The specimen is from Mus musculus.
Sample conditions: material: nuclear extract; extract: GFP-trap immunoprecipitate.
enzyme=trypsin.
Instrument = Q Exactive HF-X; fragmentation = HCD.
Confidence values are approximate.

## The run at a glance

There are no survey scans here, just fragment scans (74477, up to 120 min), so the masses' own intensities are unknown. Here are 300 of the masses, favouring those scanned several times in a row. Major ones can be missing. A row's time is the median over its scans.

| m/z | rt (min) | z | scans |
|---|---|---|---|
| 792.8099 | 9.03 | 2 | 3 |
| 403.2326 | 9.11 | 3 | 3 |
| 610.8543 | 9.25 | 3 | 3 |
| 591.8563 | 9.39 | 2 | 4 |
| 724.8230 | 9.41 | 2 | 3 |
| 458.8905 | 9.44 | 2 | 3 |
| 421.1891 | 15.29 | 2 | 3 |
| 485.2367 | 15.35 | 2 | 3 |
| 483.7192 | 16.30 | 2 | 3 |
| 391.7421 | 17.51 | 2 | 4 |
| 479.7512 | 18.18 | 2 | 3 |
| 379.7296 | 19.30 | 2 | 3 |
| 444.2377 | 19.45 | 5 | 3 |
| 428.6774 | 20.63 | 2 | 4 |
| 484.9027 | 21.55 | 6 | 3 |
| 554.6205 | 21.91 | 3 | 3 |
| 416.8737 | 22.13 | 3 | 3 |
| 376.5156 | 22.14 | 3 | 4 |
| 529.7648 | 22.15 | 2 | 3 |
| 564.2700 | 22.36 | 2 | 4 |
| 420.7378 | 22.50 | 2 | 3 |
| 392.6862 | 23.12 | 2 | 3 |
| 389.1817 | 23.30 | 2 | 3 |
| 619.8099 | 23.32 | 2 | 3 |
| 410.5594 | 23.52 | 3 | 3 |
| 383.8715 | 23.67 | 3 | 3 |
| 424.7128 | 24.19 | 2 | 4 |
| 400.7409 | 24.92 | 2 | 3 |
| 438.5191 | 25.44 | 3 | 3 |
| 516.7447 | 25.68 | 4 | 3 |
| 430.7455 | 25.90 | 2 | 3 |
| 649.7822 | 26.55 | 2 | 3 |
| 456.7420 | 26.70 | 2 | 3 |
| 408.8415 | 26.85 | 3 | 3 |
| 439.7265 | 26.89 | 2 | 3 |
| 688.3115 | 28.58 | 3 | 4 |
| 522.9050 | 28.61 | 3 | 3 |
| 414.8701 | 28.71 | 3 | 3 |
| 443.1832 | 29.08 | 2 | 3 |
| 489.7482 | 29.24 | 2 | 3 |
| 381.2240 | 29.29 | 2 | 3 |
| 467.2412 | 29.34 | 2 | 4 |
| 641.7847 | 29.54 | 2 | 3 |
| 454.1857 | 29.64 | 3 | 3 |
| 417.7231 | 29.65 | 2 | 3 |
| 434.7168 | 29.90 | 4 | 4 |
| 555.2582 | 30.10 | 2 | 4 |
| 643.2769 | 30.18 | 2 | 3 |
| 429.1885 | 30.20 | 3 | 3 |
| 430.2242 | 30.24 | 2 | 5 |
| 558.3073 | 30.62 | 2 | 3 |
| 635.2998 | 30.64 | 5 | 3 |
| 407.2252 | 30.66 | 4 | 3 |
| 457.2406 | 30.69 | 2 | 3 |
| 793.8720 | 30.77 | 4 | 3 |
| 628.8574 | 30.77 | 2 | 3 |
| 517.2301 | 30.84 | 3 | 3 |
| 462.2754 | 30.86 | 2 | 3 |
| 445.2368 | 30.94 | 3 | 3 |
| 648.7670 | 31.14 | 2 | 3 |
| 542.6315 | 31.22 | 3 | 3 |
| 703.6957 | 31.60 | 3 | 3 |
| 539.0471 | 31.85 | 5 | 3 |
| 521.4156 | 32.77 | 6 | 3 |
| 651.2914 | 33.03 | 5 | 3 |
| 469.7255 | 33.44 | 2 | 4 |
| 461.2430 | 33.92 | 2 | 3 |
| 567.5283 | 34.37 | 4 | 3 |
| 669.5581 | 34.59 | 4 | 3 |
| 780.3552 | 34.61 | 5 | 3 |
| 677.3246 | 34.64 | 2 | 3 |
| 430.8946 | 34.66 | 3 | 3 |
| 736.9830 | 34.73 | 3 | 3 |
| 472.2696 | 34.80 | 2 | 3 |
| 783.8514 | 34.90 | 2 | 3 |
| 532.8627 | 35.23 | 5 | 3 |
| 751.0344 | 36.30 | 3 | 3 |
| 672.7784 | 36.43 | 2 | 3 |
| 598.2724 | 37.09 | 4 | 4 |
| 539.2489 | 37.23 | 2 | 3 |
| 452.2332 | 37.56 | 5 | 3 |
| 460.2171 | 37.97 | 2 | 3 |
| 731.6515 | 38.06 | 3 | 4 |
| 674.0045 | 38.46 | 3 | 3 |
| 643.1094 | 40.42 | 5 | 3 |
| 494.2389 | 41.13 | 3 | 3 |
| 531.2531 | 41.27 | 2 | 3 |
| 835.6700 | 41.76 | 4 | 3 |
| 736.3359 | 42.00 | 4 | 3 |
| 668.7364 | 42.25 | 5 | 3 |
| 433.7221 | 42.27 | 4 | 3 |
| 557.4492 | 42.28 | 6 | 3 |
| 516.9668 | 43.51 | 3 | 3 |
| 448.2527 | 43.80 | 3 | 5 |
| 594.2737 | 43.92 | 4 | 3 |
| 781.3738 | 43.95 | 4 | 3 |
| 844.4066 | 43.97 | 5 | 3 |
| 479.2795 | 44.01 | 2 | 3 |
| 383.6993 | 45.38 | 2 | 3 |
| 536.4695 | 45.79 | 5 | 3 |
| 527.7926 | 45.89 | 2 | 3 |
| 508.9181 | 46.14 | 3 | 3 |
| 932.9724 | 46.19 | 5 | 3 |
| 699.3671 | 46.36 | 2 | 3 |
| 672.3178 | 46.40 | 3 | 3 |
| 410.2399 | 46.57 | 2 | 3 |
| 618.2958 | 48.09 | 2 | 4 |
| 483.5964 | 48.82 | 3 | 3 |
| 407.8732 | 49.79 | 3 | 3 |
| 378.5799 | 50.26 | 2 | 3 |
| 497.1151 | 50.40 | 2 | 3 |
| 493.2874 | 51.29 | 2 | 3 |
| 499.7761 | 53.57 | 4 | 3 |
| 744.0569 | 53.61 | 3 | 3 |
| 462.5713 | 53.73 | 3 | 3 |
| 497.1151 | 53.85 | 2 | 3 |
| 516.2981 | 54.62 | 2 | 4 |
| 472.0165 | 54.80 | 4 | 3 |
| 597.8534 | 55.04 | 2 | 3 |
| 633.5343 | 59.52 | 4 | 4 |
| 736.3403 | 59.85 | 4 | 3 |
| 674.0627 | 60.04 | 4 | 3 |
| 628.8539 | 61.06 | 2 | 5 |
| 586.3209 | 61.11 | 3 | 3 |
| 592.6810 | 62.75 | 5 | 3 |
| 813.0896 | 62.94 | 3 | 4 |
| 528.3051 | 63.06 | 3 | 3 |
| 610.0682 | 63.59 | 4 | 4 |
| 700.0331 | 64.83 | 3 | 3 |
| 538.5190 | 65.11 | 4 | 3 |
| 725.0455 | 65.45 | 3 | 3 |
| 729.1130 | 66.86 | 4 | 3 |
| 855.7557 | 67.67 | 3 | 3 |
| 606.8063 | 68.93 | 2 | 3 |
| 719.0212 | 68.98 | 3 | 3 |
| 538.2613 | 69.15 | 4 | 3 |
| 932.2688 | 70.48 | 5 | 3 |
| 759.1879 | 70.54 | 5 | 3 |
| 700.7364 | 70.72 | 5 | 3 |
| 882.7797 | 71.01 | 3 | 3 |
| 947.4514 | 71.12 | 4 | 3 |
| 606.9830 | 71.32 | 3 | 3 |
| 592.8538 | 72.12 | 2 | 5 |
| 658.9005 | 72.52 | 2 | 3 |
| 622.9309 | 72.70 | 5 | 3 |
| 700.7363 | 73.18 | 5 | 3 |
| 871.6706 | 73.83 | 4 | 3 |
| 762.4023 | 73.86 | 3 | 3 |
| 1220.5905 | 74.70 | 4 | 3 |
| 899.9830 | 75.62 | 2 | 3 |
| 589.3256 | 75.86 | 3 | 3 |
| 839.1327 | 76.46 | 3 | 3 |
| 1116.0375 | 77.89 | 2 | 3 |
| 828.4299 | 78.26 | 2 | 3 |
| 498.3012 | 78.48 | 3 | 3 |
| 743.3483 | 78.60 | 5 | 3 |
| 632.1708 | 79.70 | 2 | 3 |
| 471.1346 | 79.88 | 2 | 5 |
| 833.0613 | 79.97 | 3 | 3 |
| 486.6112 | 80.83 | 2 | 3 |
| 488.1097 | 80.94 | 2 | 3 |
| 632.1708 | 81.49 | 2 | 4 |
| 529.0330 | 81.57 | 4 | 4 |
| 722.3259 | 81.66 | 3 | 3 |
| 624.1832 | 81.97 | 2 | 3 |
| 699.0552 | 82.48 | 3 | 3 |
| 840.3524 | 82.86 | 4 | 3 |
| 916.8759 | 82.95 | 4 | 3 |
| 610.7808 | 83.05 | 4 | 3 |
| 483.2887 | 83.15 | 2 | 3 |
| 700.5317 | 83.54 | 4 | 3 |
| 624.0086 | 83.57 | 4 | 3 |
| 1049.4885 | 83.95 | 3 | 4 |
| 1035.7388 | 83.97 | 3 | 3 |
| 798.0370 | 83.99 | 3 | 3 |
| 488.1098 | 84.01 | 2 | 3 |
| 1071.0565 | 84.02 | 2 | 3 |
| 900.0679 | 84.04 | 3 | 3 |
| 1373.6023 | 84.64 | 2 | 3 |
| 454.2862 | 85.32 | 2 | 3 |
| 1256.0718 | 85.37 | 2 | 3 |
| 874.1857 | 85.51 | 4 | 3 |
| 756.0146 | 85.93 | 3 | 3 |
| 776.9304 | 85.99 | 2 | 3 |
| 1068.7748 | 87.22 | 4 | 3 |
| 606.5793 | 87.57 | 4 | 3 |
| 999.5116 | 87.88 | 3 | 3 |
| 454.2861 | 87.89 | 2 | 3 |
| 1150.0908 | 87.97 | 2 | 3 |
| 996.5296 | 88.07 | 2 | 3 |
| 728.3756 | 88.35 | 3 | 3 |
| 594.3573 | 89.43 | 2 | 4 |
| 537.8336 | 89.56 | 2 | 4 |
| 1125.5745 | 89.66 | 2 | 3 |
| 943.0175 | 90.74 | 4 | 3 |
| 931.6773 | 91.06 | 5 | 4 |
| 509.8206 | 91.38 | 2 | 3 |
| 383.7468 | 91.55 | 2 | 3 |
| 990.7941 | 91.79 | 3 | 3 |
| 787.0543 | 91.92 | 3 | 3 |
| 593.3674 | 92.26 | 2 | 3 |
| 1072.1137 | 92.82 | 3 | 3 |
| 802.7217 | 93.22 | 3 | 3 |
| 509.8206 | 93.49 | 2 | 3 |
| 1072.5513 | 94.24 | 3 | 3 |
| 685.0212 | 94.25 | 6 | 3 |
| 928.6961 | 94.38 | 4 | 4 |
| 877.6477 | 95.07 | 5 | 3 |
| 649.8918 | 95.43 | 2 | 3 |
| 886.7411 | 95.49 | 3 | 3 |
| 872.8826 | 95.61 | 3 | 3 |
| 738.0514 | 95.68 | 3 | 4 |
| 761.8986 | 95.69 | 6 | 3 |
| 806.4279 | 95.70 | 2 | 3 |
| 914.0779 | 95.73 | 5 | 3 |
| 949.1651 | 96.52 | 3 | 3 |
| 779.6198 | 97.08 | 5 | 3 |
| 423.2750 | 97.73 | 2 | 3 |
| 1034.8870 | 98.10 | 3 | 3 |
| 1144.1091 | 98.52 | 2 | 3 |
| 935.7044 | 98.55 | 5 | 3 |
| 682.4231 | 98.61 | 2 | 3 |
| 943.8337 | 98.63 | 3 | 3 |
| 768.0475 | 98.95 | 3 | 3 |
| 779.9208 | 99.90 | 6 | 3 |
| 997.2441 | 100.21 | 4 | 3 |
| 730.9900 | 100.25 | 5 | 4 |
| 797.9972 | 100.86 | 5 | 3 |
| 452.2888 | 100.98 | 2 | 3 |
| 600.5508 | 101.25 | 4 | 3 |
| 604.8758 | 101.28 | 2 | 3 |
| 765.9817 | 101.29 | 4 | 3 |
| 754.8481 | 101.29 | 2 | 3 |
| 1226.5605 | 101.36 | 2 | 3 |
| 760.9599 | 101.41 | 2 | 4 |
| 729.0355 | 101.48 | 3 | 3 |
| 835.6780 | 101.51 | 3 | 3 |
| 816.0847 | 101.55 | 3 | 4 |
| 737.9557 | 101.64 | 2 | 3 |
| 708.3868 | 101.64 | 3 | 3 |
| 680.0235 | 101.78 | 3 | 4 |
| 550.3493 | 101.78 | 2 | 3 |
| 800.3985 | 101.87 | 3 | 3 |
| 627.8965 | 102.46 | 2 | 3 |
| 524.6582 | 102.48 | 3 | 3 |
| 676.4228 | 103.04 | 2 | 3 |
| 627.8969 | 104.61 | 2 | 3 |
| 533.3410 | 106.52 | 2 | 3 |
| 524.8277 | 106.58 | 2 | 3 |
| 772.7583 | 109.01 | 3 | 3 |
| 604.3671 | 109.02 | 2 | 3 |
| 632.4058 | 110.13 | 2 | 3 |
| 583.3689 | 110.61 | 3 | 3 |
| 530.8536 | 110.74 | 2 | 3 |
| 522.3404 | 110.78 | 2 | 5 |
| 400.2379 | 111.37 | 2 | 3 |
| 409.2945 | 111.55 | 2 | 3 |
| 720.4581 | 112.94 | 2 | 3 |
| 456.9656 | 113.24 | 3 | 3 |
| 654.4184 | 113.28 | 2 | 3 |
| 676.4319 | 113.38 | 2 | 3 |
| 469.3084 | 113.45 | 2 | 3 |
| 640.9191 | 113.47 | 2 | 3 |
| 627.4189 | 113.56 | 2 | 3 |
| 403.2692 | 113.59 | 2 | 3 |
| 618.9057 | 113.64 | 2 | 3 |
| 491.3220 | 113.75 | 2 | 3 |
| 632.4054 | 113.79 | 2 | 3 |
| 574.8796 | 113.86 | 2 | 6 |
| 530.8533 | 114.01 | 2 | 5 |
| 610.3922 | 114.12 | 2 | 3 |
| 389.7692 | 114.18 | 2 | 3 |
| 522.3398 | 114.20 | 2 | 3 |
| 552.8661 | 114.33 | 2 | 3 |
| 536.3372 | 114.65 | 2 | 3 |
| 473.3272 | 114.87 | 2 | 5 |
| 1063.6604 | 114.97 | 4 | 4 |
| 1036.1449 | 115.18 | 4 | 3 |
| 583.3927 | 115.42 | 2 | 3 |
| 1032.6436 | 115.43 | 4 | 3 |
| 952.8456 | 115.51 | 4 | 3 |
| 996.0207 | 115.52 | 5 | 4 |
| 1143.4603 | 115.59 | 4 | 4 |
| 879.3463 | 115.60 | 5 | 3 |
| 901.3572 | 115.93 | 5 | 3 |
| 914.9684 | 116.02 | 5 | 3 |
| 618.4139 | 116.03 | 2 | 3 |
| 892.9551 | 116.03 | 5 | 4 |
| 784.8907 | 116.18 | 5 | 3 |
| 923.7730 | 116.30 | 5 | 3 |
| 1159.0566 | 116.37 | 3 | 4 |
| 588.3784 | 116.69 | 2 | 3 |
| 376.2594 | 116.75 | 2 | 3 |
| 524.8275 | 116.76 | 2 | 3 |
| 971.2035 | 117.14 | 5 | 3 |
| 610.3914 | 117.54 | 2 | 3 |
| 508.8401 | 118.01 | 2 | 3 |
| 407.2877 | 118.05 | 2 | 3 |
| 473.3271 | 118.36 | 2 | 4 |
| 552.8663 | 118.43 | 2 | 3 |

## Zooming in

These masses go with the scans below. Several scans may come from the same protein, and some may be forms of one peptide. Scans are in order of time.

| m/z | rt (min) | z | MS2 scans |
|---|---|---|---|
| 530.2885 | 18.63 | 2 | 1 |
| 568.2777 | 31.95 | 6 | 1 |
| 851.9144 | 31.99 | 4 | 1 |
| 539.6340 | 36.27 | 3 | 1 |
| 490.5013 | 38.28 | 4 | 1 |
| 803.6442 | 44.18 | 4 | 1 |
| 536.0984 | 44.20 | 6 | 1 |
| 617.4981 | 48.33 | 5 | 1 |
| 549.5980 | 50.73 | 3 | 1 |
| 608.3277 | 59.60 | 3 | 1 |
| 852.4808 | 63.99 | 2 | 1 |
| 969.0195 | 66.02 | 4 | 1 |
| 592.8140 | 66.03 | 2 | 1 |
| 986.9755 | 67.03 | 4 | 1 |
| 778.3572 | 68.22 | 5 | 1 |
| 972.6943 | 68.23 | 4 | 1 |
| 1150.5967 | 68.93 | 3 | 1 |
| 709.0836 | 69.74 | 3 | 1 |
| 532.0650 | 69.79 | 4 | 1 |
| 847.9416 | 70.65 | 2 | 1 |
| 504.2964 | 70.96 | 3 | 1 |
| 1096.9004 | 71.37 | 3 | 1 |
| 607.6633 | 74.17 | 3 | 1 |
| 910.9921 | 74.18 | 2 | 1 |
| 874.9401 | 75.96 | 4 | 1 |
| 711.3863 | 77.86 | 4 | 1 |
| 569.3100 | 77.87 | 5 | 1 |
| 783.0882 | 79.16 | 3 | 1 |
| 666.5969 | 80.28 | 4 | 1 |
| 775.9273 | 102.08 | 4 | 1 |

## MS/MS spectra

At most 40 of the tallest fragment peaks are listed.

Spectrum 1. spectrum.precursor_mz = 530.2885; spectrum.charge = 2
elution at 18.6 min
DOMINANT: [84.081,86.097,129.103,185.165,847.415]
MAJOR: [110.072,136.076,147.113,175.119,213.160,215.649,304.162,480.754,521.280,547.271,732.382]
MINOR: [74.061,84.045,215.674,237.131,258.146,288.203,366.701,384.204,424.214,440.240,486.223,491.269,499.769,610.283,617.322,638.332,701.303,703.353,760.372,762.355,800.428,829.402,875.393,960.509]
Annotation:
ion	m/z
y1 +K	147.11
y5	547.27
y7 +GK	732.38
y7++	366.70
y8 +D	847.42
y8++	424.21
y9 +L	960.51
y9++	480.75
b2 +VL	213.16
y1-H2O	129.10
y2-H2O	258.15
y8-H2O	829.40
b8-NH3++	384.20
a2	185.17
p-H2O++	521.28
E-H2O immonium	84.05
K-NH3 immonium	84.08
L/I immonium	86.10
Plausible peptides:
1. VLDGKPSSEK [0.99]
Source protein: Zinc finger protein 532 (Znf532, Q6NXK2)

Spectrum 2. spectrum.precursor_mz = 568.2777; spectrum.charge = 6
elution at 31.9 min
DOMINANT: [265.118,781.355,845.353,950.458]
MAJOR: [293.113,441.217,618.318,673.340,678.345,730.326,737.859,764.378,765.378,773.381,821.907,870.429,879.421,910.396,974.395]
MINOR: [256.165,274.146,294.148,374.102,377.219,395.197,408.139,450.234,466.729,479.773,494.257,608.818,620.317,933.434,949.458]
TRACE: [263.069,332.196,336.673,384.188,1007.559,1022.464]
Annotation:
ion	m/z
y8++	479.77
y10++ +EE	608.82
y11++ +E	673.34
y12++ +E	737.86
y13++ +A	773.38
y14++ +P	821.91
y15++ +P	870.43
y25+++	879.42
y13-H2O++	764.38
Plausible peptides:
1. AEGSLHSSPAGPSSSKGQPPAEEEEGERALREK [0.90]
Source protein: Zinc finger CCCH domain-containing protein 4 (Zc3h4, Q6ZPZ3)
Likely co-fragmented peptide: YEDM[+15.9949]AAFM[+15.9949]K, 2+, precursor 569.23. Ions: b2 293.11, y2 294.15, b3 408.14, y3 441.22, y6 730.33, y7 845.35, y8 974.40

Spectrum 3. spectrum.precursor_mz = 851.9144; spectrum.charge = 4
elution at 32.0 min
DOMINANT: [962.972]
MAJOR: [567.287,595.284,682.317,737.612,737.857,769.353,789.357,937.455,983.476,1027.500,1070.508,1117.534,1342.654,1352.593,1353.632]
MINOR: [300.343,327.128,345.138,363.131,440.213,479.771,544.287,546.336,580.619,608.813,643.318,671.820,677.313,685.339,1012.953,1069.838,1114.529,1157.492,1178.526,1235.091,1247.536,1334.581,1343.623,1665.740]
Same neutral mass as scan 2, at another charge and at about the same time. The peaks in common include that scan's y8++, y10++ and y12++.
Annotation:
ion	m/z
y8++	479.77
y9++ +E	544.29
y10++ +E	608.81
y12++ +EE	737.86
y15+++ +PPA	580.62
y17++ +GQ	962.97
y19++ +SK	1070.51
b4	345.14
b6 +LH	595.28
b7 +S	682.32
b8 +S	769.35
b10 +PA	937.46
b13 +GPS	1178.53
b15 +SS	1352.59
b18 +KGQ	1665.74
y26-NH3++	1353.63
b4-H2O	327.13
b5-H2O	440.21
b14-H2O	1247.54
b15-H2O	1334.58
a6	567.29
Plausible peptides:
1. AEGSLHSSPAGPSSSKGQPPAEEEEGERALREK [0.90]
Source protein: Zinc finger CCCH domain-containing protein 4 (Zc3h4, Q6ZPZ3)

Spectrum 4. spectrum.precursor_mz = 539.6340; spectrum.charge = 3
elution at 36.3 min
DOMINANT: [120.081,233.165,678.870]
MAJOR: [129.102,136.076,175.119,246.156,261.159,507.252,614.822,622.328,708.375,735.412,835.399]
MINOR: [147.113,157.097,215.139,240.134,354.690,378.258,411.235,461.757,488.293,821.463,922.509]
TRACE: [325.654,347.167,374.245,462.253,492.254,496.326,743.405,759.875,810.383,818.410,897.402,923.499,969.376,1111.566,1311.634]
Annotation:
ion	m/z
y1 +K	147.11
y4 +NRA	488.29
y11++	678.87
y12++ +L	735.41
b2 +FL	261.16
b3 +L	374.25
b10++	622.33
y1-H2O	129.10
a2	233.17
F immonium	120.08
Plausible peptides:
1. FLLINRNEENRAK [0.99]
Source protein: Solute carrier family 2, facilitated glucose transporter member 1 (Slc2a1, P17809)

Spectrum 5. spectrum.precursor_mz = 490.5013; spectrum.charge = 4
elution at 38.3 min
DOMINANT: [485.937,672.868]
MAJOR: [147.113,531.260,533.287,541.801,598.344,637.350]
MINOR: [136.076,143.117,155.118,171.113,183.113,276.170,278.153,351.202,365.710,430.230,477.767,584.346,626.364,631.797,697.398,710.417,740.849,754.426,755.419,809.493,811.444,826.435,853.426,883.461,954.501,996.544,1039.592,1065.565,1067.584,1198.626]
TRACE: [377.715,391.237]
Annotation:
ion	m/z
y1 +K	147.11
y3 +GF	351.20
y5 +FK	626.36
y6 +A	697.40
y7 +G	754.43
y7++	377.72
y8 +G	811.44
b6++	365.71
b7++ +E	430.23
b9++ +SD	531.26
b12++ +SGG	631.80
b14++ +AF	740.85
y2-H2O	276.17
Plausible peptides:
1. RRNVGFESDSGGAFKGFK [0.99]
Source protein: Nuclear pore complex protein Nup50 (Nup50, Q9JIH2)

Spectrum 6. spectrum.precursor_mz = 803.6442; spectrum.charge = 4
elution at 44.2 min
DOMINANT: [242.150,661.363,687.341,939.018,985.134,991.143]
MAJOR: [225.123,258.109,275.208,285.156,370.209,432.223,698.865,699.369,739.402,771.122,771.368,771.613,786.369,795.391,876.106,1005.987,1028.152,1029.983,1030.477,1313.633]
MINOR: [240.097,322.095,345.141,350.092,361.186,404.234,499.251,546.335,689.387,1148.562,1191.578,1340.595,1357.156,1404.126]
Annotation:
ion	m/z
y2 +KK	275.21
y12++	698.87
y18++	1005.99
y21++ +SFH	1191.58
y23++ +PF	1313.63
y23+++	876.11
y24++ +S	1357.16
b2 +LQ	242.15
b3 +Q	370.21
b4 +E	499.25
b14++	786.37
b2-NH3	225.12
int(QES)	345.14
y12++ isotope	699.37
Plausible peptides:
1. LQQESPFSFHGNKAEDTSEKVEFTAEKK [0.90]
Source protein: Nuclear pore complex protein Nup50 (Nup50, Q9JIH2)

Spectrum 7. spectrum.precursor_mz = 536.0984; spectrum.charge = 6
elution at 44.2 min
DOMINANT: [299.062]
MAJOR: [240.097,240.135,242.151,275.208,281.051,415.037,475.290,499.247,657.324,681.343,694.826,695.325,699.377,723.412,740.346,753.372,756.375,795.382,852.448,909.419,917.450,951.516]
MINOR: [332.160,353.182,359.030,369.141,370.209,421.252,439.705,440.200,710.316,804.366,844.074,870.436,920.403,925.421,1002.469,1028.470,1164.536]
The same neutral mass as scan 6, at another charge and at about the same time. Shared peaks include scan 6's b2, b3, b4 and y2.
Annotation:
ion	m/z
y2 +KK	275.21
y4 +AE	475.29
y6 +FT	723.41
y7 +E	852.45
y8 +V	951.52
y13++	756.38
b2 +LQ	242.15
b3 +Q	370.21
b4 +E	499.25
b8	917.45
b18++	1002.47
b3-NH3	353.18
int(SPF)	332.16
Plausible peptides:
1. LQQESPFSFHGNKAEDTSEKVEFTAEKK [0.90]
Source protein: Nuclear pore complex protein Nup50 (Nup50, Q9JIH2)

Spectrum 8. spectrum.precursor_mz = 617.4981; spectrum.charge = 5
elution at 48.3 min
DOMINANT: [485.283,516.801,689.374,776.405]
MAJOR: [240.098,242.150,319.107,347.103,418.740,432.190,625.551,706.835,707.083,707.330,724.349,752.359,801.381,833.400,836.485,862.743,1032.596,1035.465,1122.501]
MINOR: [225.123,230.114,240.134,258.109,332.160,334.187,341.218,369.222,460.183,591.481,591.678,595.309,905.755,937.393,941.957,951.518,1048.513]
Compared with scan 7, the neutral mass is about 128.09 Da lighter. The peaks in common include scan 7's b2. Moved by the same mass: that scan's y6 to 595.31 (y5 here), y7 to 724.35 (y6 here).
Annotation:
ion	m/z
y5	595.31
y6 +E	724.35
y8 +KV	951.52
y17++	941.96
y22+++	833.40
b2 +LQ	242.15
y6-NH3	707.33
b2-NH3	225.12
int(SPF)	332.16
Plausible peptides:
1. LQQESPFSFHGNKAEDTSEKVEFTAEK [0.60]
2. something else [0.40]
Source protein: Nuclear pore complex protein Nup50 (Nup50, Q9JIH2), if the peptide is right

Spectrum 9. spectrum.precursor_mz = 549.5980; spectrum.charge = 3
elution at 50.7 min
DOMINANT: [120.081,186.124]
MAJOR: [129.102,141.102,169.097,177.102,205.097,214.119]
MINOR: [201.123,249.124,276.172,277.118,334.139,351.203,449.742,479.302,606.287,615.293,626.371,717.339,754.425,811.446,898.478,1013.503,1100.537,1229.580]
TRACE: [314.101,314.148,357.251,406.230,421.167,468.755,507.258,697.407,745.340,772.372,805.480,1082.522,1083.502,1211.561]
Against scan 5, the neutral mass is about 312.20 Da lighter. Recurring here: scan 5's y3, y5, y6, y7 and y8.
Annotation:
ion	m/z
y3 +GFK	351.20
y4 +K	479.30
y5 +F	626.37
y6 +A	697.41
y7 +G	754.43
y8 +G	811.45
y8++	406.23
y9 +S	898.48
y9++	449.74
y10 +D	1013.50
y10++	507.26
y11 +S	1100.54
y12 +E	1229.58
y12++	615.29
y14++ +GF	717.34
b2 +NV	214.12
y1-H2O	129.10
y2-H2O	276.17
y11-H2O	1082.52
y11-NH3	1083.50
y12-H2O	1211.56
y12-H2O++	606.29
a2	186.12
int(GF-CO)	177.10
int(GF)	205.10
int(FE-CO)	249.12
int(FE)	277.12
int(GFE)	334.14
F immonium	120.08
Plausible peptides:
1. NVGFESDSGGAFKGFK [0.99]
Source protein: Nuclear pore complex protein Nup50 (Nup50, Q9JIH2)

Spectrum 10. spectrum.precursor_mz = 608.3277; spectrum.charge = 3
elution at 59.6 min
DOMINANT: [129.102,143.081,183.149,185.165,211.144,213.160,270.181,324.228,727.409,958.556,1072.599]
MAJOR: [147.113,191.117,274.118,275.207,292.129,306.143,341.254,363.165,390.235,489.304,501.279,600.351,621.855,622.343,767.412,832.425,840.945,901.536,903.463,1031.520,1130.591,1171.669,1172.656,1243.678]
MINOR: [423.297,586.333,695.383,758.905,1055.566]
Annotation:
ion	m/z
y1 +K	147.11
y2 +K	275.21
y3 +D	390.24
y4 +V	489.30
y8	901.54
y9 +G	958.56
y10 +N	1072.60
y11 +V	1171.67
y11++	586.33
y12++ +A	621.86
y13++ +F	695.38
y15++ +GS	767.41
y16++ +F	840.95
b2 +AA	143.08
y1-H2O	129.10
y10-NH3	1055.57
y15-NH3++	758.91
int(FGS-H2O)	274.12
int(FGS)	292.13
int(SFA)	306.14
int(AFGS)	363.17
Plausible peptides:
1. AAFGSFAVNGPTTLVDKK [0.99]
Source protein: Nuclear pore complex protein Nup50 (Nup50, Q9JIH2)
Likely co-fragmented peptide: VLGVPIIVQASQAEKNR, 3+, precursor 608.02. Ions: b2 213.16, b3 270.18, y7 832.43, y8 903.46, y9 1031.52, y10 1130.59, y11 1243.68

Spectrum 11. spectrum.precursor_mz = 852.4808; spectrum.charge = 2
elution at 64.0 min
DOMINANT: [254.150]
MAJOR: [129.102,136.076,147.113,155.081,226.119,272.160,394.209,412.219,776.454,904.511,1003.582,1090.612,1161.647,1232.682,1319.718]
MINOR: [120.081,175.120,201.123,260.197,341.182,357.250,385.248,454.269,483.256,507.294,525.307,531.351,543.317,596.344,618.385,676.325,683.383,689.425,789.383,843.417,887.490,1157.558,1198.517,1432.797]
Annotation:
ion	m/z
y1 +K	147.11
y2 +I	260.20
y5 +SAI	531.35
y6 +S	618.39
y7 +A	689.43
y8 +S	776.45
y9 +Q	904.51
y10 +V	1003.58
y11 +S	1090.61
y12 +A	1161.65
y13 +A	1232.68
y14 +S	1319.72
y15 +I	1432.80
b3 +ATV	272.16
b4 +I	385.25
b6 +SA	543.32
y1-H2O	129.10
y9-NH3	887.49
b2-H2O	155.08
b3-H2O	254.15
b5-H2O	454.27
b6-H2O	525.31
b7-H2O	596.34
a4	357.25
int(TV)	201.12
Plausible peptides:
1. ATVISAASVQSASSAIIK [0.99]
Source protein: Zinc finger protein 532 (Znf532, Q6NXK2)

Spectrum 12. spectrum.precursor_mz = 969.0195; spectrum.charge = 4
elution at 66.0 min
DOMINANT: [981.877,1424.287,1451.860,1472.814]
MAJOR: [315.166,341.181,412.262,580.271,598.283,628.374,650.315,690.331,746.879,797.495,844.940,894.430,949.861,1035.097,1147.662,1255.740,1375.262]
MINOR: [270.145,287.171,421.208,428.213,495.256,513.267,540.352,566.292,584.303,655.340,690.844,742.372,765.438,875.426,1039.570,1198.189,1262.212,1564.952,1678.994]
Annotation:
ion	m/z
y4	412.26
y5 +K	540.35
y8 +GTV	797.50
y12	1255.74
y12++	628.37
y14 +PV	1451.86
y15 +L	1564.95
y16 +N	1678.99
y20++	1035.10
y22++ +PQ	1147.66
y22+++	765.44
y23++ +T	1198.19
y25++ +GA	1262.21
y27++ +PE	1375.26
y29+++ +PP	981.88
b4	315.17
b6 +PT	513.27
b7 +A	584.30
b8 +A	655.34
b9 +S	742.37
b6-H2O	495.26
b7-H2O	566.29
a4	287.17
int(APT)	270.15
int(TAAP)	341.18
int(PPPE)	421.21
int(PTAAS)	428.21
Plausible peptides:
1. ATAAPTAASSTPPPEGATPQPGVHNLPVPTLFGTVKPAPK [0.90]
Source protein: Zinc finger CCCH domain-containing protein 4 (Zc3h4, Q6ZPZ3)

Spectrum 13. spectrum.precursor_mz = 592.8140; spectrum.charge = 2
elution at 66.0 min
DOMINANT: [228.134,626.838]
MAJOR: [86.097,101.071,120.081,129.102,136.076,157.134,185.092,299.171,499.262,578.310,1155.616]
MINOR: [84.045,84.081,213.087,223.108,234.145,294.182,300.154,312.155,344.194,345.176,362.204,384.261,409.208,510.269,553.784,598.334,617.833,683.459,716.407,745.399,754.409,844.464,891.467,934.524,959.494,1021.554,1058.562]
Annotation:
ion	m/z
y2 +FK	294.18
y8	934.52
y9 +S	1021.55
y1-H2O	129.10
a2	223.11
E-H2O immonium	84.05
K-NH3 immonium	84.08
L/I immonium	86.10
F immonium	120.08
Y immonium	136.08
Plausible peptides:
1. YSEEVLAVFK [0.90]
Source protein: THO complex subunit 1 (Thoc1, Q8R3N6)
Likely co-fragmented peptide: AGVALDPPVDVFVHQSK, 3+, precursor 593.65. Ions: b3 228.13, y2 234.15, b4 299.17, y3 362.20, y4 499.26, y5 598.33, y6 745.40, y7 844.46, y8 959.49, y9 1058.56, y10 1155.62

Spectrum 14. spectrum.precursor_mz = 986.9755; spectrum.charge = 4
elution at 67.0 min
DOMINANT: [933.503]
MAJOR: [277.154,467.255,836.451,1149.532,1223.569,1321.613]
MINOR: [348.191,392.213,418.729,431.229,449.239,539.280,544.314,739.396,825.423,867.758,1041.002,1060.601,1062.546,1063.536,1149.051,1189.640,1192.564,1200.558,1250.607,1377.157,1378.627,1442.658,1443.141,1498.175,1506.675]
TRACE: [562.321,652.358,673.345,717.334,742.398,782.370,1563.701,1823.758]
Annotation:
ion	m/z
y4	392.21
y5 +F	539.28
y6 +L	652.36
y7 +S	739.40
y8 +P	836.45
y8++	418.73
y9 +P	933.50
y9++	467.26
y10 +E	1062.55
y12 +GM	1250.61
y16++	825.42
y20++	1041.00
y22++ +SE	1149.05
y23++ +S	1192.56
y27++	1321.61
y28++ +N	1378.63
y29++ +E	1443.14
y31++ +QL	1563.70
y36+++	1223.57
b2 +YL	277.15
b3 +A	348.19
b4 +T	449.24
b5 +I	562.32
b9	1060.60
b10 +E	1189.64
b29++	1506.68
b4-H2O	431.23
b5-H2O	544.31
b6-H2O	673.35
b29-NH3++	1498.18
Plausible peptides:
1. YLATIEKQLENGGGSSSESQTDRATAGMEPPSLFGSTK [0.99]
Source protein: Nuclear pore complex protein Nup50 (Nup50, Q9JIH2)

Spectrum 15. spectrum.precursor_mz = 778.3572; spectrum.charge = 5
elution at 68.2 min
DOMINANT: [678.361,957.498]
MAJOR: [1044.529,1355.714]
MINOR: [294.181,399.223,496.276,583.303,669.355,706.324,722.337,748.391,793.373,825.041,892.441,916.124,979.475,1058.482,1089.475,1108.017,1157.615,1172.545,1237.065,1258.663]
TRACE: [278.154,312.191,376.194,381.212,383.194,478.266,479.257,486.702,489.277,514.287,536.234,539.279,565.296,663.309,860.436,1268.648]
Annotation:
ion	m/z
y2 +MK	278.15
y6	722.34
y7 +A	793.37
y8 +V	892.44
y9 +S	979.48
b17++	1058.48
b18++ +V	1108.02
b19++ +E	1172.55
b20++ +E	1237.07
b20+++	825.04
Plausible peptides:
1. RVAEKELTDRNWDEEDEVEEMGTFSVASEEVMK [0.90]
Source protein: Nuclear pore complex protein Nup50 (Nup50, Q9JIH2)

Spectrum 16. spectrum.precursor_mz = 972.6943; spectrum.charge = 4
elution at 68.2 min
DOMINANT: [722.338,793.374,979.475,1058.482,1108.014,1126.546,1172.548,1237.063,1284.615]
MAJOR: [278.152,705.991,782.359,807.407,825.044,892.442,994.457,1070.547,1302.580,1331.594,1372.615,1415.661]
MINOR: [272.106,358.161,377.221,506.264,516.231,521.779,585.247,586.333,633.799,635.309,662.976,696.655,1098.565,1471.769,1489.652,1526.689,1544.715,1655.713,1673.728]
Same neutral mass as scan 15, in a different charge state and at about the same time. Shared peaks include scan 15's b19++, b20++, b20+++, y2, y6, y7, y8 and y9.
Annotation:
ion	m/z
y2 +MK	278.15
y3 +V	377.22
y4 +E	506.26
y5 +E	635.31
y6 +S	722.34
y7 +A	793.37
y8 +V	892.44
y9 +S	979.48
y10 +F	1126.55
y12 +GT	1284.62
y13 +M	1415.66
y14 +E	1544.72
y15 +E	1673.73
b9++	521.78
b13++	807.41
b16+++ +EED	662.98
b17++ +E	1058.48
b17+++	705.99
b18++ +V	1108.01
b19++ +E	1172.55
b20++ +E	1237.06
b20+++	825.04
b21++ +M	1302.58
y12-H2O++	633.80
y14-H2O	1526.69
y15-H2O	1655.71
b23-H2O++	1372.62
b25-H2O++	1489.65
int(EVE)	358.16
Plausible peptides:
1. RVAEKELTDRNWDEEDEVEEMGTFSVASEEVMK [0.99]
Source protein: Nuclear pore complex protein Nup50 (Nup50, Q9JIH2)

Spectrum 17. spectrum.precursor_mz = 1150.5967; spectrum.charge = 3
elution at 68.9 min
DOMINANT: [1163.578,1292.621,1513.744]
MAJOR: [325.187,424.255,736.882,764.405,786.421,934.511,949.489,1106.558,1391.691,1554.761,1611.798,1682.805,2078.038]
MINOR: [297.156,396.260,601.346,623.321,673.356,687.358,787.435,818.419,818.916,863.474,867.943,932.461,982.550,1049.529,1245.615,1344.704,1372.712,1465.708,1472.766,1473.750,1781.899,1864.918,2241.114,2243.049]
Annotation:
ion	m/z
y6	601.35
y7 +Y	764.41
y8 +V	863.47
y9 +A	934.51
y10 +D	1049.53
y11 +G	1106.56
y12 +G	1163.58
y13 +E	1292.62
y14 +V	1391.69
y15 +Y	1554.76
y16 +Q	1682.81
y17 +V	1781.90
y20 +PAQ	2078.04
y21 +Y	2241.11
y28++	1513.74
y30++ +PV	1611.80
b3 +VQP	325.19
b4 +V	424.26
b12	1372.71
a4	396.26
int(PAQ)	297.16
int(PPQVQH)	687.36
Plausible peptides:
1. VQPVPPQVQHVYPAQVQYVEGGDAVYANGAIR [0.99]
Source protein: Isoform 2 of DNA-binding protein RFX2 (Rfx2, P48379-2) (or a close relative)

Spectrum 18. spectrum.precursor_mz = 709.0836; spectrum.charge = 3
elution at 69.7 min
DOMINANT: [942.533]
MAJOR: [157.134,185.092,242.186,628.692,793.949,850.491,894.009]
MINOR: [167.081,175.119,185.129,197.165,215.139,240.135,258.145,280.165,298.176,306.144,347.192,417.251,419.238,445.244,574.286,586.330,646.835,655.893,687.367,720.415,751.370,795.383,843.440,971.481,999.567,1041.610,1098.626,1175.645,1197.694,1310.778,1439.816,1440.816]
Annotation:
ion	m/z
y3 +AEK	347.19
y9	999.57
y10 +V	1098.63
y11 +V	1197.69
y12 +I	1310.78
y12++	655.89
y13 +E	1439.82
y13++	720.42
y14++ +F	793.95
y15++ +L	850.49
y16++ +S	894.01
y17++ +P	942.53
y17+++	628.69
b2 +KI	242.19
y2-H2O	258.15
int(LA-CO)	157.13
int(PS-H2O)	167.08
int(PS)	185.09
int(LA)	185.13
int(IPS-H2O)	280.17
int(IPS)	298.18
int(PSLF)	445.24
int(PSLFE)	574.29
int(PSLFEI)	687.37
y13 isotope	1440.82
Plausible peptides:
1. KIPSLFEIVVRPTGQLAEK [0.99]
Source protein: Zinc finger CCCH domain-containing protein 4 (Zc3h4, Q6ZPZ3)

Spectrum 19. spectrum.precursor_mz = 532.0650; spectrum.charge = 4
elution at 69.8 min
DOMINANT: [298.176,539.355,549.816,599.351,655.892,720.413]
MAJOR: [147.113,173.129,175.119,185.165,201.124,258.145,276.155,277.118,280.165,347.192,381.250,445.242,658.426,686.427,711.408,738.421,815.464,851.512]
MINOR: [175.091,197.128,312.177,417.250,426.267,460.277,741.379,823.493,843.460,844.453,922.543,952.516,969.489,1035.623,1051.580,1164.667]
Same neutral mass as scan 18, at another charge and at about the same time. Recurring here: that scan's y3, y12++ and y13++.
Annotation:
ion	m/z
y1 +K	147.11
y2 +E	276.16
y3 +A	347.19
y4 +L	460.28
y8	843.46
y10++ +VR	549.82
y11++ +V	599.35
y12++ +I	655.89
y13++ +E	720.41
b4	426.27
b5 +L	539.36
b6 +F	686.43
b7 +E	815.46
y2-H2O	258.15
y13-H2O++	711.41
a6	658.43
int(SL-CO)	173.13
int(SL)	201.12
int(FE)	277.12
int(IPS-H2O)	280.17
int(IPS)	298.18
int(PSLF)	445.24
Plausible peptides:
1. KIPSLFEIVVRPTGQLAEK [0.99]
Source protein: Zinc finger CCCH domain-containing protein 4 (Zc3h4, Q6ZPZ3)

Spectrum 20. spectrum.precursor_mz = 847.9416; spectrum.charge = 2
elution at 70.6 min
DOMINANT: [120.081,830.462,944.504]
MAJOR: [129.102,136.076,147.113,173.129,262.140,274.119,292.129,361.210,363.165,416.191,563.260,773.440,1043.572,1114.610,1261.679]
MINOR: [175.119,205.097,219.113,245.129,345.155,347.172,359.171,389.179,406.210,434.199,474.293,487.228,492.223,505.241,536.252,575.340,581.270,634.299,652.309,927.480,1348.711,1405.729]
Relative to scan 10, the neutral mass is about 128.09 Da lighter. The peaks in common include that scan's y1. Moved by the same mass: scan 10's y3 to 262.14 (y2 here), y4 to 361.21 (y3 here), y8 to 773.44 (y7 here), y9 to 830.46 (y8 here), y10 to 944.50 (y9 here).
Annotation:
ion	m/z
y1 +K	147.11
y2 +D	262.14
y3 +V	361.21
y4 +L	474.29
y5 +T	575.34
y7 +PT	773.44
y8 +G	830.46
y9 +N	944.50
y10 +V	1043.57
y11 +A	1114.61
y12 +F	1261.68
y13 +S	1348.71
y14 +G	1405.73
b4	347.17
b5 +S	434.20
b6 +F	581.27
b7 +A	652.31
y1-H2O	129.10
y9-NH3	927.48
b5-H2O	416.19
b6-H2O	563.26
b7-H2O	634.30
a5	406.21
int(FG)	205.10
int(AF)	219.11
int(FGS-H2O)	274.12
int(FGS)	292.13
int(AFGS)	363.17
F immonium	120.08
Plausible peptides:
1. AAFGSFAVNGPTTLVDK [0.99]
Source protein: Nuclear pore complex protein Nup50 (Nup50, Q9JIH2)

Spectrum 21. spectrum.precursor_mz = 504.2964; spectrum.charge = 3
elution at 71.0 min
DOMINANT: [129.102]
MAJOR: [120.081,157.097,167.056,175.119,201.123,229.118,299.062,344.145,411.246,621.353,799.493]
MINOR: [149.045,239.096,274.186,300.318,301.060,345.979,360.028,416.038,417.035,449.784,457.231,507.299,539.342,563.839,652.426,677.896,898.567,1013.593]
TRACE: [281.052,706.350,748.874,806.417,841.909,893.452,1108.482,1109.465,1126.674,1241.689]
Annotation:
ion	m/z
y1 +R	175.12
y2 +V	274.19
y3 +H	411.25
y4 +K	539.34
y5 +L	652.43
y6 +F	799.49
y7 +V	898.57
y7++	449.78
y8 +D	1013.59
y8++	507.30
y9 +L	1126.67
y9++	563.84
y10 +D	1241.69
y10++	621.35
y11++ +I	677.90
b2 +GV	157.10
a2	129.10
int(ID-CO)	201.12
int(ID)	229.12
int(DLD)	344.15
int(IDLD)	457.23
F immonium	120.08
Plausible peptides:
1. GVIDLDVFLKHVR [0.99]
Source protein: Tumor susceptibility gene 101 protein (Tsg101, Q61187)

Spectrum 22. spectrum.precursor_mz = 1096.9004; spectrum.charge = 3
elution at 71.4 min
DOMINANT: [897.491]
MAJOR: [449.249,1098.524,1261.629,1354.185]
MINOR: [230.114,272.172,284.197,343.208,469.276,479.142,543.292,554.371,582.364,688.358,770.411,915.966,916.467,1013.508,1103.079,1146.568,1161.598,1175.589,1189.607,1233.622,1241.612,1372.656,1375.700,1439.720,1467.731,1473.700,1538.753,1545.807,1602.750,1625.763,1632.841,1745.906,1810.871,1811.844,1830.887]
Annotation:
ion	m/z
y6	543.29
y9 +PRT	897.49
y9++	449.25
y11 +YD	1175.59
y13 +SL	1375.70
y13++	688.36
y15 +GI	1545.81
y16 +S	1632.84
y17 +L	1745.91
y24++	1189.61
y26++ +GS	1261.63
y28++ +GQ	1354.19
y31++ +GGL	1467.73
y33++ +AA	1538.75
b3 +VLA	284.20
b6 +AGG	469.28
b7 +L	582.36
a7	554.37
Plausible peptides:
1. VLAAGGLGQGSSSGQSSVLSGISLYDPRTPNAGGK [0.90]
Source protein: Zinc finger CCCH domain-containing protein 4 (Zc3h4, Q6ZPZ3)

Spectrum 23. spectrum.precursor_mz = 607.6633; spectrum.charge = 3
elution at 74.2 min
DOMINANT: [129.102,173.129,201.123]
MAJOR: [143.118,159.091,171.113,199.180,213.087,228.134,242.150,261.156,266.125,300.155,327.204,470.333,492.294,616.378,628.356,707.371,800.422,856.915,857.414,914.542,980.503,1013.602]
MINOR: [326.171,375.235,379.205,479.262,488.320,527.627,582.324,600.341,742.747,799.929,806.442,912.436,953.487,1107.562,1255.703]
Annotation:
ion	m/z
y2 +NK	261.16
y4 +AF	479.26
y6 +VE	707.37
y7 +V	806.44
y9 +SS	980.50
b2 +VQ	228.13
b3 +V	327.20
b6 +VSS	600.34
y1-H2O	129.10
b6-H2O	582.32
Plausible peptides:
1. VQVVSSLQSSVVEAFNK [0.99]
Source protein: Zinc finger protein 532 (Znf532, Q6NXK2)
Likely co-fragmented peptide: HQLLPLVADRAGGDPGPLQLLSR, 4+, precursor 606.59. Ions: b2 266.13, y3 375.24, y4 488.32, b4 492.29, y5 616.38

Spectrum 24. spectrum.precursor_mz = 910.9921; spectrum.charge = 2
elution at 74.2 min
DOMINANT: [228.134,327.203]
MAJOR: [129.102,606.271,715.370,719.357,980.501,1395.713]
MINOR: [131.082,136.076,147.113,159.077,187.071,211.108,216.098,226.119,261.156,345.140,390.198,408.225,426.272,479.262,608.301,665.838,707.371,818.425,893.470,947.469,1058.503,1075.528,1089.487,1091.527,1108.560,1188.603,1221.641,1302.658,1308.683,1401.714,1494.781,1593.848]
Same neutral mass as scan 23, at another charge and at about the same time. The peaks in common include scan 23's b2, b3, y2, y4, y6 and y9.
Annotation:
ion	m/z
y1 +K	147.11
y2 +N	261.16
y3 +F	408.23
y4 +A	479.26
y5 +E	608.30
y6 +V	707.37
y8 +SV	893.47
y9 +S	980.50
y10 +Q	1108.56
y11 +L	1221.64
y12 +S	1308.68
y13 +S	1395.71
y14 +V	1494.78
y15 +V	1593.85
b2 +VQ	228.13
b3 +V	327.20
b4 +V	426.27
y1-H2O	129.10
y10-NH3	1091.53
b2-NH3	211.11
Plausible peptides:
1. VQVVSSLQSSVVEAFNK [0.99]
Source protein: Zinc finger protein 532 (Znf532, Q6NXK2)
Likely co-fragmented peptide: SAGELKEMQDKIVNLQEVLSENEK, 3+, precursor 911.13. Ions: b2 159.08, b3 216.10, b4 345.14, y3 390.20, y5 606.27, y6 719.36, y7 818.43, y8 947.47, y9 1075.53, b10 1089.49, y10 1188.60, y11 1302.66, y12 1401.71

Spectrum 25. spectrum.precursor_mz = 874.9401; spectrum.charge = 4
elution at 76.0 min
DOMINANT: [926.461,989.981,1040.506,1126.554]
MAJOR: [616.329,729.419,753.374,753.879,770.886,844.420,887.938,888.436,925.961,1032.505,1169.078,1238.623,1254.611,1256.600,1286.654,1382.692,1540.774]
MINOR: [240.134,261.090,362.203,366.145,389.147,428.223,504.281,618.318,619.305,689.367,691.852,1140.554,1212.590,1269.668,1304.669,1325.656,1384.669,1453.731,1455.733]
Annotation:
ion	m/z
y3 +QSK	362.20
y5 +AA	504.28
y6 +D	619.31
y12	1238.62
y13 +S	1325.66
y14 +G	1382.69
y14++	691.85
y15 +A	1453.73
y16 +S	1540.77
y16++	770.89
y17++ +F	844.42
y18++ +S	887.94
y20++ +GF	989.98
y21++ +T	1040.51
y23++ +SL	1140.55
y24++ +G	1169.08
y25++ +S	1212.59
y29++	1384.67
b6	616.33
b7 +L	729.42
b14	1304.67
b14-H2O	1286.65
y18++ isotope	888.44
Plausible peptides:
1. KIESSALGSLSSGSLTGFSFSAGSSSLFGKDAAQSK [0.99]
Source protein: Nuclear pore complex protein Nup50 (Nup50, Q9JIH2)

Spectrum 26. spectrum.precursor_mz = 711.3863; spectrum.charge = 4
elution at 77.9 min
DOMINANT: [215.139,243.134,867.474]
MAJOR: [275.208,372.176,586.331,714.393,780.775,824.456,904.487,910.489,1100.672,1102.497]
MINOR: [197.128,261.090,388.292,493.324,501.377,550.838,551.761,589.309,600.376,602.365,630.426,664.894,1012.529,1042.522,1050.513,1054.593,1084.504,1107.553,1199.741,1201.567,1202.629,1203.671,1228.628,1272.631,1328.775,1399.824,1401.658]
Annotation:
ion	m/z
y2 +KK	275.21
y3 +L	388.29
y4 +L	501.38
y5 +E	630.43
y8++ +KNI	493.32
y9 +D	1100.67
y9++	550.84
y10 +V	1199.74
y10++	600.38
y11 +E	1328.78
y11++	664.89
y12 +A	1399.82
y20+++	780.78
y21+++ +M	824.46
y22+++ +E	867.47
y23+++ +E	910.49
b2 +LE	243.13
b3 +E	372.18
b18++	1050.51
a2	215.14
int(EM)	261.09
Plausible peptides:
1. LEEMVTRLDQEVAEVDKNIELLKK [0.99]
Source protein: Tumor susceptibility gene 101 protein (Tsg101, Q61187)

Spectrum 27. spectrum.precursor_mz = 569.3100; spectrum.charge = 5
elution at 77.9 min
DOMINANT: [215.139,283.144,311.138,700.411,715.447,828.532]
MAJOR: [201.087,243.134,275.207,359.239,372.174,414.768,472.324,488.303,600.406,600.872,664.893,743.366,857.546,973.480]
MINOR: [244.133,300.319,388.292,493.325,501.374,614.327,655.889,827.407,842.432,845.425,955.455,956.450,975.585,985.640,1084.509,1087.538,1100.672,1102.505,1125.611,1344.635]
Same neutral mass as scan 26, in a different charge state and at about the same time. Shared peaks include that scan's b2, b3, y2, y3, y4, y8++, y9 and y11++.
Annotation:
ion	m/z
y2 +KK	275.21
y3 +L	388.29
y4 +L	501.37
y7 +NIE	857.55
y8 +K	985.64
y8++	493.33
y9 +D	1100.67
y11++ +EV	664.89
y12++ +A	700.41
b2 +LE	243.13
b3 +E	372.17
b9	1087.54
b11 +QE	1344.64
y11-H2O++	655.89
a2	215.14
Plausible peptides:
1. LEEMVTRLDQEVAEVDKNIELLKK [0.99]
Source protein: Tumor susceptibility gene 101 protein (Tsg101, Q61187)

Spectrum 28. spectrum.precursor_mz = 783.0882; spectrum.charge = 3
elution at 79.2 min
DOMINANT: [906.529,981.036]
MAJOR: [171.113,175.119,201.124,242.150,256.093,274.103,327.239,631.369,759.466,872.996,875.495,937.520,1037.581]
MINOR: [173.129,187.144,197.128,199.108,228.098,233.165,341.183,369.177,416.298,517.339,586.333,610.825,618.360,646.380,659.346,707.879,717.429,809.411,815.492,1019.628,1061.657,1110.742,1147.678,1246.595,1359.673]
Annotation:
ion	m/z
y1 +R	175.12
y3 +KL	416.30
y5 +SD	618.36
y6 +V	717.43
y8 +SA	875.50
y15++	815.49
y16++ +D	873.00
y17++ +E	937.52
y18++ +S	981.04
y19++ +I	1037.58
b3 +DGT	274.10
b12	1246.60
b13 +L	1359.67
y11-NH3++	586.33
b3-H2O	256.09
b4-H2O	369.18
int(AV)	171.11
int(IS-CO)	173.13
int(IS)	201.12
Plausible peptides:
1. DGTISEDTIRASLISAVSDKLR [0.99]
Source protein: Tumor susceptibility gene 101 protein (Tsg101, Q61187)

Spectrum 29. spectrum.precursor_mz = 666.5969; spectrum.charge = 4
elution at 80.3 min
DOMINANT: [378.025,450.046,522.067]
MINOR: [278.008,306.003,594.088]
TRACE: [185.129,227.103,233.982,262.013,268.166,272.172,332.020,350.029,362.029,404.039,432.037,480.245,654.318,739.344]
Annotation:
ion	m/z
y2 +PR	272.17
Plausible peptides:
1. VLAAGGLGQGSSSGQSSVLSGISLYDPR [0.60]
2. something else [0.40]
Source protein: Zinc finger CCCH domain-containing protein 4 (Zc3h4, Q6ZPZ3), if the peptide is right

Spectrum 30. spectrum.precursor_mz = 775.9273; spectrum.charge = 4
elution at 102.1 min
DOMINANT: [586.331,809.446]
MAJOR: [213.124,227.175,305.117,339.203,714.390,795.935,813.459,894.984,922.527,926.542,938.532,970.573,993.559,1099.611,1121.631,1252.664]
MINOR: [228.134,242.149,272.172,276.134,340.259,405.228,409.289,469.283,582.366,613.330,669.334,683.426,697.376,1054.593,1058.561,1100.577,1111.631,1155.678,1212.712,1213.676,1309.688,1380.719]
Annotation:
ion	m/z
y5	613.33
y7 +PV	809.45
y7++	405.23
y8 +I	922.53
y9 +A	993.56
y10 +Q	1121.63
y11 +M	1252.66
y12 +Q	1380.72
y14++ +PI	795.94
y16++ +PT	894.98
b2 +LL	227.18
b4 +QN	469.28
b5 +I	582.37
b9	938.53
b11 +FQ	1213.68
int(NI)	228.13
int(LQ)	242.15
int(FQ)	276.13
int(PIQ)	339.20
Plausible peptides:
1. LLQNILDAGFQVPTPIQMQAIPVMLHGR [0.99]
Source protein: Probable ATP-dependent RNA helicase DDX52 (Ddx52, Q8K301)

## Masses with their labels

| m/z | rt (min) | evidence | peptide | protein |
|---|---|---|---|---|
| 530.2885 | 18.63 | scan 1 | VLDGKPSSEK | Znf532 |
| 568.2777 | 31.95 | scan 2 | AEGSLHSSPAGPSSSKGQPPAEEEEGERALREK | Zc3h4 |
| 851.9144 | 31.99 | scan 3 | AEGSLHSSPAGPSSSKGQPPAEEEEGERALREK | Zc3h4 |
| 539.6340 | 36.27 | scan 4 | FLLINRNEENRAK | Slc2a1 |
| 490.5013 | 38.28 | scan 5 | RRNVGFESDSGGAFKGFK | Nup50 |
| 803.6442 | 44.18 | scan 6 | LQQESPFSFHGNKAEDTSEKVEFTAEKK | Nup50 |
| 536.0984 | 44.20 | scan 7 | LQQESPFSFHGNKAEDTSEKVEFTAEKK | Nup50 |
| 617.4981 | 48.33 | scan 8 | LQQESPFSFHGNKAEDTSEKVEFTAEK (uncertain) | Nup50, if the peptide is right |
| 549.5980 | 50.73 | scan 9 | NVGFESDSGGAFKGFK | Nup50 |
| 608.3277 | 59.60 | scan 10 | AAFGSFAVNGPTTLVDKK | Nup50 |
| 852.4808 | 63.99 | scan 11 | ATVISAASVQSASSAIIK | Znf532 |
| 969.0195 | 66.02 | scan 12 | ATAAPTAASSTPPPEGATPQPGVHNLPVPTLFGTVKPAPK | Zc3h4 |
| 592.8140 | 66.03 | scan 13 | YSEEVLAVFK | Thoc1 |
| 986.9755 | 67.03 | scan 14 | YLATIEKQLENGGGSSSESQTDRATAGMEPPSLFGSTK | Nup50 |
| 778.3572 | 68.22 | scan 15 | RVAEKELTDRNWDEEDEVEEMGTFSVASEEVMK | Nup50 |
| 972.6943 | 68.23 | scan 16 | RVAEKELTDRNWDEEDEVEEMGTFSVASEEVMK | Nup50 |
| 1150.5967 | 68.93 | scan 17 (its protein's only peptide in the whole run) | VQPVPPQVQHVYPAQVQYVEGGDAVYANGAIR | Rfx2 (or a close relative) (rests on one peptide) |
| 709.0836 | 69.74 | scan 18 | KIPSLFEIVVRPTGQLAEK | Zc3h4 |
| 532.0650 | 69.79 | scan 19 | KIPSLFEIVVRPTGQLAEK | Zc3h4 |
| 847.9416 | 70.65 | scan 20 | AAFGSFAVNGPTTLVDK | Nup50 |
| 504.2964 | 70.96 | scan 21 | GVIDLDVFLKHVR | Tsg101 |
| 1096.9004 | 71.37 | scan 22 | VLAAGGLGQGSSSGQSSVLSGISLYDPRTPNAGGK | Zc3h4 |
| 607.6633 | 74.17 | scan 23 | VQVVSSLQSSVVEAFNK | Znf532 |
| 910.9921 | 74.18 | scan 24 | VQVVSSLQSSVVEAFNK | Znf532 |
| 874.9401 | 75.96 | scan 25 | KIESSALGSLSSGSLTGFSFSAGSSSLFGKDAAQSK | Nup50 |
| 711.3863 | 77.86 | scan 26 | LEEMVTRLDQEVAEVDKNIELLKK | Tsg101 |
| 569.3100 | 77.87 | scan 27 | LEEMVTRLDQEVAEVDKNIELLKK | Tsg101 |
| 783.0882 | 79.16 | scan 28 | DGTISEDTIRASLISAVSDKLR | Tsg101 |
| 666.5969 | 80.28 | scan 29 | VLAAGGLGQGSSSGQSSVLSGISLYDPR (uncertain) | Zc3h4, if the peptide is right |
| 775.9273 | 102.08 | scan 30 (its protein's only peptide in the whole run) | LLQNILDAGFQVPTPIQMQAIPVMLHGR | Ddx52 (rests on one peptide) |

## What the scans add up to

- Scans 1, 11, 23 and 24: 3 peptides of Zinc finger protein 532 (Znf532, Q6NXK2). These scans cover residues 238-247, 477-494 and 569-585 of its 1036 residues.
- Scans 2, 3, 12, 18, 19 and 22: 4 peptides of Zinc finger CCCH domain-containing protein 4 (Zc3h4, Q6ZPZ3). These scans cover residues 577-595, 910-942, 1126-1160 and 1226-1265 of its 1304 residues. Scan 29 may belong here too.
- Scans 5, 6, 7, 9, 10, 14, 15, 16, 20 and 25: 8 peptides of Nuclear pore complex protein Nup50 (Nup50, Q9JIH2). These scans cover residues 4-36, 45-62, 110-127, 192-257 and 274-309 of its 466 residues. Scan 8 may belong here too.
- Scans 21, 26, 27 and 28: 3 peptides of Tumor susceptibility gene 101 protein (Tsg101, Q61187). These scans cover residues 219-240, 271-294 and 353-365 of its 391 residues.